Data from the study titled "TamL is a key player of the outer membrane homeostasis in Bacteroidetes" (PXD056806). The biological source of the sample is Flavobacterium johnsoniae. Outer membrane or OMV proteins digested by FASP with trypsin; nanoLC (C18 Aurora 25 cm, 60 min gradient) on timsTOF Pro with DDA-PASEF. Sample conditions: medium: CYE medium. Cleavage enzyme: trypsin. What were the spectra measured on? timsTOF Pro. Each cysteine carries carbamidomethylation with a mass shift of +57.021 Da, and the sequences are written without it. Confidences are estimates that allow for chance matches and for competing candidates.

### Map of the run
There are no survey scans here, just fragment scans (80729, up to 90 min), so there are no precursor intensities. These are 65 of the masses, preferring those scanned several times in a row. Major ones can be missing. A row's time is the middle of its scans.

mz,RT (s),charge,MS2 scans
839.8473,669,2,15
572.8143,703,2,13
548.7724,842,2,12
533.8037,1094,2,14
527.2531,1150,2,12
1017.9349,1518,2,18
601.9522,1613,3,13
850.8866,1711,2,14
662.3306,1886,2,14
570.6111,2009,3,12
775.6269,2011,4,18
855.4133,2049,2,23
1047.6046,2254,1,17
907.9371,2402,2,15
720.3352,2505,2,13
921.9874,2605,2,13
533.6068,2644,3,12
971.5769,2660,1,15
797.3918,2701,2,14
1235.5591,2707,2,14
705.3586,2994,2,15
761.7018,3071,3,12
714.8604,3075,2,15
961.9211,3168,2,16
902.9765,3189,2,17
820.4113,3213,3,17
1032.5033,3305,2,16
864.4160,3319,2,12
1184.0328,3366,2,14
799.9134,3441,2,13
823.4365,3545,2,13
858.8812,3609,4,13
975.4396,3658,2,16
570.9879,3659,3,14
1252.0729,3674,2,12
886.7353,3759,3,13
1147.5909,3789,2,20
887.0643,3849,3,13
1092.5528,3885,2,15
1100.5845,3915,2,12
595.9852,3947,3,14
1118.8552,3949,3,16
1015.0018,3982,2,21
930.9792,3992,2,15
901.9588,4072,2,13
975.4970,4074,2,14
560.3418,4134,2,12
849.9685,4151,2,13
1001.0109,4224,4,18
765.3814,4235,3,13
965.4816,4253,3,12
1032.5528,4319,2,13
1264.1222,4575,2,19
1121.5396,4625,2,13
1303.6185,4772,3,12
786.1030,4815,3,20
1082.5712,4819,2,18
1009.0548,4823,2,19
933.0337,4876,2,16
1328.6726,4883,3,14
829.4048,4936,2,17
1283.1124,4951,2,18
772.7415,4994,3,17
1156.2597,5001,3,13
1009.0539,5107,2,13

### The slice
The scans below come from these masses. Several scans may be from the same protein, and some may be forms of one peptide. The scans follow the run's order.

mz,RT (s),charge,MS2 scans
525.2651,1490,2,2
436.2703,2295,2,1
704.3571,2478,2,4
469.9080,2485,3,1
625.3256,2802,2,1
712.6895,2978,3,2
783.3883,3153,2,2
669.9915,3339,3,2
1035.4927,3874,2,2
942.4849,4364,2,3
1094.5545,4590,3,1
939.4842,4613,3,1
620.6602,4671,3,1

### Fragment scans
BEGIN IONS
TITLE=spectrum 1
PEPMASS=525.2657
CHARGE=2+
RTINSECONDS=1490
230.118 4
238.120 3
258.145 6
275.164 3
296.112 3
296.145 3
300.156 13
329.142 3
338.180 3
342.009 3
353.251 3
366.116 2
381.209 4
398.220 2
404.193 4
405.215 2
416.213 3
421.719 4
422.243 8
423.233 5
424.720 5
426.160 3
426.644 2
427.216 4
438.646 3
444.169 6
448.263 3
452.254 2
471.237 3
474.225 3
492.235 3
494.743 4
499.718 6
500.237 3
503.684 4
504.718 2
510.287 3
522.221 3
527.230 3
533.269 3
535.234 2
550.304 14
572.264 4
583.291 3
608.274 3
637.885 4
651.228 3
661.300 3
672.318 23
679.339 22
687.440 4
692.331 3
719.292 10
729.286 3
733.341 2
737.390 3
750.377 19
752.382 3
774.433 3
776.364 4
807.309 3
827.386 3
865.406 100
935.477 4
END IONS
Ion assignments: 422.243: y3+ | 550.304: y4+ | 679.339: y5+ | 750.377: y6+ | 865.406: y7+ | 300.156: b3+ | 500.237: b5+ | 258.145: y2-NH3+ | 405.215: y3-NH3+ | 533.269: y4-NH3+ | 733.341: y6-NH3+ | 404.193: int QFQ
Best hit: AIDAEQFQK
Certainty: 99%
Source protein: TPR repeat-containing protein (Fjoh_0488, A5FMN9)

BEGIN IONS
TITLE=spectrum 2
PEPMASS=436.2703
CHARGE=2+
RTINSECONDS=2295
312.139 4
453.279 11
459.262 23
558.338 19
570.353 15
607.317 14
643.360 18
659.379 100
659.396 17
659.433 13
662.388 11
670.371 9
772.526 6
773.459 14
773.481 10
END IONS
Ion assignments: 459.262: y4+ | 558.338: y5+ | 659.379: y6+
Best hit: VLTVNGLR
Certainty: 90%
Source protein: Type I restriction enzyme R protein N terminus (HSDR_N) (SAMN05444388_11067, A0A1M6TUM0)

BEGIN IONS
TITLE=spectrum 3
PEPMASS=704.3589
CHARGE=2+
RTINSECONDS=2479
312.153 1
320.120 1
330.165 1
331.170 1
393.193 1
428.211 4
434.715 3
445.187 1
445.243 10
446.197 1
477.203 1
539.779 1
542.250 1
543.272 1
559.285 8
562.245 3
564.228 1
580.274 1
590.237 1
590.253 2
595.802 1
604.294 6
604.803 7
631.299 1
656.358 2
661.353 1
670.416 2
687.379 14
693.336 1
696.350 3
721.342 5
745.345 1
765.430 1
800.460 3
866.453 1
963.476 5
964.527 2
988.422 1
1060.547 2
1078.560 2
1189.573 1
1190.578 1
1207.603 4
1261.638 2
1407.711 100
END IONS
Ion assignments: 445.243: y4+ | 559.285: y5+ | 687.379: y6+ | 800.460: y7+ | 1078.560: y9+ | 539.779: y9++ | 1207.603: y10+ | 604.294: y10++ | 330.165: b3+ | 445.187: b4+ | 721.342: b6+ | 963.476: b8+ | 1060.547: b9+ | 631.299: b11++ | 428.211: y4-NH3+ | 542.250: y5-NH3+ | 1189.573: y10-H2O+ | 1190.578: y10-NH3+ | 312.153: b3-H2O+ | 590.253: b5-H2O+ | 1407.711: precursor+
Best hit: SLEDYIKNPSNK
Certainty: 99%
Source protein: TPR repeat-containing protein (Fjoh_0488, A5FMN9)

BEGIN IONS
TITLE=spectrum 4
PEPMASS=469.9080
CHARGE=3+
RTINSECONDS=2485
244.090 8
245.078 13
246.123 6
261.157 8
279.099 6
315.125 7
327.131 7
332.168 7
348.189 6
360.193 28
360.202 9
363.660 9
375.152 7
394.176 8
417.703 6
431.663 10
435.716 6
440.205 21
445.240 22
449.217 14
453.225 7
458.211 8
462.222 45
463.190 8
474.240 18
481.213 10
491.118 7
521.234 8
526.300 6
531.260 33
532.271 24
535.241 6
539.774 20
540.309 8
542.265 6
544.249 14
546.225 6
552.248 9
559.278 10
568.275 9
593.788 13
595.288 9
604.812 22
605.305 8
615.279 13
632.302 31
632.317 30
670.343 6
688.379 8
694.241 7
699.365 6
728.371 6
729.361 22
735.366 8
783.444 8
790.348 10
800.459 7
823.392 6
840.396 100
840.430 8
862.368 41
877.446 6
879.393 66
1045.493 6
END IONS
The same neutral mass as scan 3, in a different charge state and at about the same time. Recurring here: scan 3's y4+, y5+, y7+ and y9++.
Ion assignments: 261.157: y2+ | 348.189: y3+ | 445.240: y4+ | 559.278: y5+ | 800.459: y7+ | 539.774: y9++ | 542.265: y5-NH3+ | 670.343: y6-NH3+ | 783.444: y7-NH3+ | 531.260: y9-NH3++ | 595.288: y10-H2O++
Best hit: SLEDYIKNPSNK
Certainty: 90%
Source protein: TPR repeat-containing protein (Fjoh_0488, A5FMN9)

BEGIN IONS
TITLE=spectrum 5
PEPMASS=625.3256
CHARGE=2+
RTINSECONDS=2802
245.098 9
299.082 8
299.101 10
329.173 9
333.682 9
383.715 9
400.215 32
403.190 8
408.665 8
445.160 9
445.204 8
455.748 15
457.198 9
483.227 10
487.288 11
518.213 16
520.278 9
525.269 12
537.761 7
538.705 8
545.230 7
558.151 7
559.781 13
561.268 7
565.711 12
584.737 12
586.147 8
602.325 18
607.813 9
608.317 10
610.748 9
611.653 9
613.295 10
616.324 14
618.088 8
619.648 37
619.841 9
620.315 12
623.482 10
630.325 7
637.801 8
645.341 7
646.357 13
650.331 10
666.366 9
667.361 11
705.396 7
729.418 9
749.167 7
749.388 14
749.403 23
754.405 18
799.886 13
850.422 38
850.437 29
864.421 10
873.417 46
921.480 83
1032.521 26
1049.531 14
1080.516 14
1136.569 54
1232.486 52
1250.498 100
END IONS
Ion assignments: 487.288: y4+ | 602.325: y5+ | 749.388: y6+ | 850.437: y7+ | 921.480: y8+ | 1049.531: y9+ | 525.269: y9++ | 1136.569: y10+ | 400.215: b4+ | 1032.521: y9-NH3+ | 559.781: y10-H2O++ | 630.325: b6-H2O+ | 873.417: b8-H2O+ | 616.324: precursor-H2O++
Best hit: ISQATFDQIAR
Certainty: 90%
Source protein: Type I restriction enzyme R protein N terminus (HSDR_N) (SAMN05444388_11067, A0A1M6TUM0)

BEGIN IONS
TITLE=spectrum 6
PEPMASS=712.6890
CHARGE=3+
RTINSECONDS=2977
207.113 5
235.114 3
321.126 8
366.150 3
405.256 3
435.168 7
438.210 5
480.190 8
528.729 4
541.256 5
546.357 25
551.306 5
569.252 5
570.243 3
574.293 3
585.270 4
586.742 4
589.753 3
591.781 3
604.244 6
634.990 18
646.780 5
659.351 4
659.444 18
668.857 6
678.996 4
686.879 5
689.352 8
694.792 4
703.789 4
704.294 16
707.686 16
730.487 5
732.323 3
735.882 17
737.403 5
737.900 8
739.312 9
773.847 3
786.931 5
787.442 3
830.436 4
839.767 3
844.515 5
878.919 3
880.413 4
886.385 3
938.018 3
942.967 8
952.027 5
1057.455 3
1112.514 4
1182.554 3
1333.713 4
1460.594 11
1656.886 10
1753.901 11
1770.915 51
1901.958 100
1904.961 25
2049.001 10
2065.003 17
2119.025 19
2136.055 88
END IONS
Ion assignments: 546.357: y5+ | 659.444: y6+ | 730.487: y7+ | 844.515: y8+ | 1333.713: y12+ | 735.882: y13++ | 1656.886: y15+ | 1770.915: y16+ | 1901.958: y17+ | 2065.003: y18+ | 366.150: b3+ | 480.190: b4+ | 589.753: b10++ | 646.780: b11++ | 703.789: b12++ | 739.312: b13++ | 1753.901: y16-NH3+ | 942.967: y17-NH3++ | 694.792: b12-H2O++ | 1460.594: b13-NH3+ | 207.113: a2+ | 2136.055: precursor+ | 438.210: int NSVH
Best hit: AYMNSVHPDYNNAIASLKK
Certainty: 99%
Source protein: TPR repeat-containing protein (Fjoh_0488, A5FMN9)

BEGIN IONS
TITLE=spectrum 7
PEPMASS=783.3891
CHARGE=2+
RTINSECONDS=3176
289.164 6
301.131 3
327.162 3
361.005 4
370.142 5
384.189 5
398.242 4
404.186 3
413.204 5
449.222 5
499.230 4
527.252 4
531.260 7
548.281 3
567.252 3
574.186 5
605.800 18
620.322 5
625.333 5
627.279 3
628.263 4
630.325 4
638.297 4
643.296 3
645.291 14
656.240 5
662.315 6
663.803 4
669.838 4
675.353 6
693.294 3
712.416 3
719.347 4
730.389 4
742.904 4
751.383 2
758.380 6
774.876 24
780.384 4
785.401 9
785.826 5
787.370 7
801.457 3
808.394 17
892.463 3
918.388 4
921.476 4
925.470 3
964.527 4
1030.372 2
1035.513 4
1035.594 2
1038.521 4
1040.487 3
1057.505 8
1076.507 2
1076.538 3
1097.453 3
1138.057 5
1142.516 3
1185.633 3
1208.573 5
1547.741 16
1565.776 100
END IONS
Ion assignments: 289.164: y2+ | 404.186: y3+ | 567.252: y4+ | 638.297: y5+ | 751.383: y6+ | 808.394: y7+ | 921.476: y8+ | 1035.513: y9+ | 675.353: y11++ | 531.260: b4+ | 645.291: b5+ | 758.380: b6+ | 327.162: b3-H2O+ | 627.279: b5-H2O+ | 628.263: b5-NH3+ | 730.389: a6+ | 774.876: precursor-NH3++ | 1565.776: precursor+ | 398.242: int NIGL
Best hit: TDKWNIGLAYDNR
Certainty: 99%
Source protein: TonB-dependent receptor (Fjoh_4726, A5FAN6)

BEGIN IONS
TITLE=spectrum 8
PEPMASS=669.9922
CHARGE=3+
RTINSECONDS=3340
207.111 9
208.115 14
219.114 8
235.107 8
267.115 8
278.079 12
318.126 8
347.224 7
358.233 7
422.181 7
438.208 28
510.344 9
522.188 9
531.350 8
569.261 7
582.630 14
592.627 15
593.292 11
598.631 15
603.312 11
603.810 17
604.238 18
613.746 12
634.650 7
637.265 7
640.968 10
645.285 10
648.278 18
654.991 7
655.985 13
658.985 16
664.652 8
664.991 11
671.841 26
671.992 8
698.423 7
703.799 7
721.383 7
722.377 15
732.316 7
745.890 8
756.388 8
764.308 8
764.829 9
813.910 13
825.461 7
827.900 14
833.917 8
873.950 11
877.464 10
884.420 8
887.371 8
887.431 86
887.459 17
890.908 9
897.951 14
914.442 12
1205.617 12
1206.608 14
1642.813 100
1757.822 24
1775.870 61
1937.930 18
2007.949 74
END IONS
Against scan 6, this peptide measures about 128.09 Da lighter. Shared peaks include that scan's b12++. Moved by the same mass, divided by the ion's charge: scan 6's y6+ to 531.350 (y5+ here), y12+ to 1205.617 (y11+ here), y13++ to 671.841 (y12++ here), y16+ to 1642.813 (y15+ here).
Ion assignments: 347.224: y3+ | 531.350: y5+ | 1205.617: y11+ | 603.312: y11++ | 671.841: y12++ | 721.383: y13++ | 1642.813: y15+ | 887.431: y16++ | 235.107: b2+ | 703.799: b12++ | 698.423: y7-H2O+ | 756.388: y14-NH3++ | 648.278: b6-H2O+ | 207.111: a2+ | 2007.949: precursor+ | 438.208: int NSVH | 604.238: int PDYNN
Best hit: AYMNSVHPDYNNAIASLK
Certainty: 90%
Source protein: TPR repeat-containing protein (Fjoh_0488, A5FMN9)

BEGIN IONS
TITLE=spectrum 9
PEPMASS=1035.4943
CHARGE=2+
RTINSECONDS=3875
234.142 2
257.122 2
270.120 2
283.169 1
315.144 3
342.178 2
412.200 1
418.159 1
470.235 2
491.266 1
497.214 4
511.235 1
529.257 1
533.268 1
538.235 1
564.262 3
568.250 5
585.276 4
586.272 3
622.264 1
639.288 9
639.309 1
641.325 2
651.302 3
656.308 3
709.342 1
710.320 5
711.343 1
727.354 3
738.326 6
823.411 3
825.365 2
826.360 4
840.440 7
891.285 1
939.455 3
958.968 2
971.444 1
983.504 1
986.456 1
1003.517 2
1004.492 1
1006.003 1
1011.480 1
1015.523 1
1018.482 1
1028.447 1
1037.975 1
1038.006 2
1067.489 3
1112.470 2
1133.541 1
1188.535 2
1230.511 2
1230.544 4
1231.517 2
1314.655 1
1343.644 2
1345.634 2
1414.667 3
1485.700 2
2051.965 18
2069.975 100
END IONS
Ion assignments: 234.142: y2+ | 564.262: y5+ | 651.302: y6+ | 738.326: y7+ | 825.365: y8+ | 1067.489: y10+ | 1230.544: y11+ | 1343.644: y12+ | 1414.667: y13+ | 1485.700: y14+ | 971.444: y18++ | 315.144: b2+ | 585.276: b5+ | 656.308: b6+ | 727.354: b7+ | 840.440: b8+ | 1003.517: b9+ | 497.214: b4-NH3+ | 568.250: b5-NH3+ | 639.288: b6-NH3+ | 709.342: b7-H2O+ | 710.320: b7-NH3+ | 823.411: b8-NH3+ | 986.456: b9-NH3+ | 1314.655: b12-H2O+ | 2069.975: precursor+ | 342.178: int AQAA | 418.159: int SNSE
Best hit: QWAQAAAIYELSSSNSESK
Certainty: 99%
Source protein: TPR repeat-containing protein (Fjoh_0488, A5FMN9)

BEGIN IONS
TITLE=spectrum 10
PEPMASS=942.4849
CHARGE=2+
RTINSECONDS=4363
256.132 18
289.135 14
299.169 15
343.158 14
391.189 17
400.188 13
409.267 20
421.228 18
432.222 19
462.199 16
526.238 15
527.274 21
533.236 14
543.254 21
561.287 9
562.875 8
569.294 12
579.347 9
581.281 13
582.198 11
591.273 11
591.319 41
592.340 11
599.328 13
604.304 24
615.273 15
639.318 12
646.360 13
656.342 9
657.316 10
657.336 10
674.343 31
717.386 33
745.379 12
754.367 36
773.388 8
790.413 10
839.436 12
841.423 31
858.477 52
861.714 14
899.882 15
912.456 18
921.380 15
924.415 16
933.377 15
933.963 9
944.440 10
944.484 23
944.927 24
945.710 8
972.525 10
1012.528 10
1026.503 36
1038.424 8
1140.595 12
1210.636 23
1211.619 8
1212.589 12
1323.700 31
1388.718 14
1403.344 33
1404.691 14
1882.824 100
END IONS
Ion assignments: 591.319: y5+ | 841.423: y7+ | 912.456: y8+ | 1026.503: y9+ | 1210.636: y11+ | 1323.700: y12+ | 462.199: b4+ | 674.343: b6+ | 745.379: b7+ | 858.477: b8+ | 972.525: b9+ | 561.287: y10-H2O++ | 543.254: b5-H2O+ | 656.342: b6-H2O+ | 657.316: b6-NH3+ | 646.360: a6+ | 933.963: precursor-NH3++ | 299.169: int ALN
Best hit: AFNEVIALNASYGPVYR
Certainty: 99%
Source protein: TPR repeat-containing protein (Fjoh_0488, A5FMN9)

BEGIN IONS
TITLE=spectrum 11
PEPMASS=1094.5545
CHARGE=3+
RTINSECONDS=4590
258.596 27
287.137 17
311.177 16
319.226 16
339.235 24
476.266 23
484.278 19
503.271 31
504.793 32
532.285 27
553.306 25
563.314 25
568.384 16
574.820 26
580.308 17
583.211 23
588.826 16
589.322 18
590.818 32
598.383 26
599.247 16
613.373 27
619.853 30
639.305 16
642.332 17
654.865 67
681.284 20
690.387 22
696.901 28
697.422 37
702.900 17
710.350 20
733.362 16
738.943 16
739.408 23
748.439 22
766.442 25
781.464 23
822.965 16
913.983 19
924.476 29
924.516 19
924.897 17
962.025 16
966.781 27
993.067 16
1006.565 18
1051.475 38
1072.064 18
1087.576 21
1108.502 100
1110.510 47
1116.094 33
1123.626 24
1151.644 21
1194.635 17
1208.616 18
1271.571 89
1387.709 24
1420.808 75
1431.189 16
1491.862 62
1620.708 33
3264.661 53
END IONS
Ion assignments: 1051.475: y9+ | 1108.502: y10+ | 1271.571: y11+ | 1620.708: y14+ | 476.266: b9++ | 1123.626: b11+ | 1194.635: b12+ | 1420.808: b14+ | 1491.862: b15+ | 924.516: b19++ | 1087.576: b21++ | 1116.094: b22++ | 1208.616: b24++ | 503.271: b10-NH3++ | 553.306: b11-H2O++ | 588.826: b12-H2O++ | 589.322: b12-NH3++ | 822.965: b17-NH3++ | 287.137: int NAT
Best hit: KALAIDPQNATALLAIGDAYYGANNQNEAYK
Certainty: 90%
Source protein: TPR repeat-containing protein (Fjoh_0488, A5FMN9)

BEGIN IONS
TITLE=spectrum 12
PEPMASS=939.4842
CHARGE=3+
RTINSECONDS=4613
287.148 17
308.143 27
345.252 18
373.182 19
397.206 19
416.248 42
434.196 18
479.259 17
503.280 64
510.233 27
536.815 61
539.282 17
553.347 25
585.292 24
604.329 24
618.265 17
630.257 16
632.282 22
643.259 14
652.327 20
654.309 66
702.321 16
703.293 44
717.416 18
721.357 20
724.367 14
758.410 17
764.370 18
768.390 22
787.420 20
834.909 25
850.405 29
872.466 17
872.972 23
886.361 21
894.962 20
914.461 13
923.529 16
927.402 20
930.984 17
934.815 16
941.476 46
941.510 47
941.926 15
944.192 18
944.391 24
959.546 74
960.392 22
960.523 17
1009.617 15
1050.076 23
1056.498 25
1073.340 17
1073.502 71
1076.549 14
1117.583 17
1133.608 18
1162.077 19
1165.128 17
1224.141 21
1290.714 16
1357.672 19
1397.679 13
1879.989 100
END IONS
Ion assignments: 416.248: y4+ | 503.280: y5+ | 604.329: y6+ | 717.416: y7+ | 959.546: y9+ | 536.815: y10++ | 872.466: y17++ | 1050.076: y20++ | 1073.502: b10+ | 1056.498: b10-NH3+ | 872.972: y17++ isotope
Best hit: NSAVTNMNQIPASSIESIEIITSPTAK
Certainty: 90%
Source protein: TonB-dependent receptor (Fjoh_4726, A5FAN6)

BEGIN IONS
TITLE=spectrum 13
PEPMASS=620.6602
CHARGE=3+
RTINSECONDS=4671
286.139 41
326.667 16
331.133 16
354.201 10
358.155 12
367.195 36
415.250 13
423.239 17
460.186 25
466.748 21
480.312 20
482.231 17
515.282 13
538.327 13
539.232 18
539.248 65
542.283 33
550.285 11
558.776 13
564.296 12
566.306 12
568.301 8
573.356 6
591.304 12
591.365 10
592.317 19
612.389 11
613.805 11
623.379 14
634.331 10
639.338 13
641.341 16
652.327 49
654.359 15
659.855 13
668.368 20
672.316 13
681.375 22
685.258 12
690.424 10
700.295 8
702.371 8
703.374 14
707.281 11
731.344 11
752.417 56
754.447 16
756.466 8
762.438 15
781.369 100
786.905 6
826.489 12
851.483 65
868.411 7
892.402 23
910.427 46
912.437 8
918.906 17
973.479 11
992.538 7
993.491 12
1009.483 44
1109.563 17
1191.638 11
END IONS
Ion assignments: 367.195: y3+ | 482.231: y4+ | 539.248: y5+ | 652.327: y6+ | 326.667: y6++ | 781.369: y7+ | 910.427: y8+ | 1009.483: y9+ | 659.855: y12++ | 542.283: b5+ | 639.338: b6+ | 752.417: b7+ | 851.483: b8+ | 634.331: y6-H2O+ | 892.402: y8-H2O+ | 286.139: int LGD | 538.327: int PLVVE
Best hit: AVELEPLVVEELGDYGK
Certainty: 99%
Source protein: TPR repeat-containing protein (Fjoh_0488, A5FMN9)

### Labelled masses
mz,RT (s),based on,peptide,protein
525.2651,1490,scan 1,AIDAEQFQK,TPR repeat-containing protein (A5FMN9)
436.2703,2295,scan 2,VLTVNGLR,Type I restriction enzyme R protein N terminus (HSDR_N) (A0A1M6TUM0)
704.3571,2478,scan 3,SLEDYIKNPSNK,TPR repeat-containing protein (A5FMN9)
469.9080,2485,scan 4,SLEDYIKNPSNK,TPR repeat-containing protein (A5FMN9)
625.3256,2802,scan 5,ISQATFDQIAR,Type I restriction enzyme R protein N terminus (HSDR_N) (A0A1M6TUM0)
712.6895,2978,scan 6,AYMNSVHPDYNNAIASLKK,TPR repeat-containing protein (A5FMN9)
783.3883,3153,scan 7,TDKWNIGLAYDNR,TonB-dependent receptor (A5FAN6)
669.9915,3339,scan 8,AYMNSVHPDYNNAIASLK,TPR repeat-containing protein (A5FMN9)
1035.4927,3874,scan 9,QWAQAAAIYELSSSNSESK,TPR repeat-containing protein (A5FMN9)
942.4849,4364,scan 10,AFNEVIALNASYGPVYR,TPR repeat-containing protein (A5FMN9)
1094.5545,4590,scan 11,KALAIDPQNATALLAIGDAYYGANNQNEAYK,TPR repeat-containing protein (A5FMN9)
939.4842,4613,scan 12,NSAVTNMNQIPASSIESIEIITSPTAK,TonB-dependent receptor (A5FAN6)
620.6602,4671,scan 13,AVELEPLVVEELGDYGK,TPR repeat-containing protein (A5FMN9)

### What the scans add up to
- Scans 1, 3, 4, 6, 8, 9, 10, 11 and 13: 8 peptides of TPR repeat-containing protein (Fjoh_0488, A5FMN9). These scans cover residues 29-37, 131-179, 214-230, 325-336, 375-391 and 398-416 of its 556 residues.
- Scans 2 and 5: 2 peptides of Type I restriction enzyme R protein N terminus (HSDR_N) (SAMN05444388_11067, A0A1M6TUM0). These scans cover residues 63-70 and 97-107 of its 150 residues.
- Scans 7 and 12: 2 peptides of TonB-dependent receptor (Fjoh_4726, A5FAN6). These scans cover residues 182-208 and 256-268 of its 803 residues.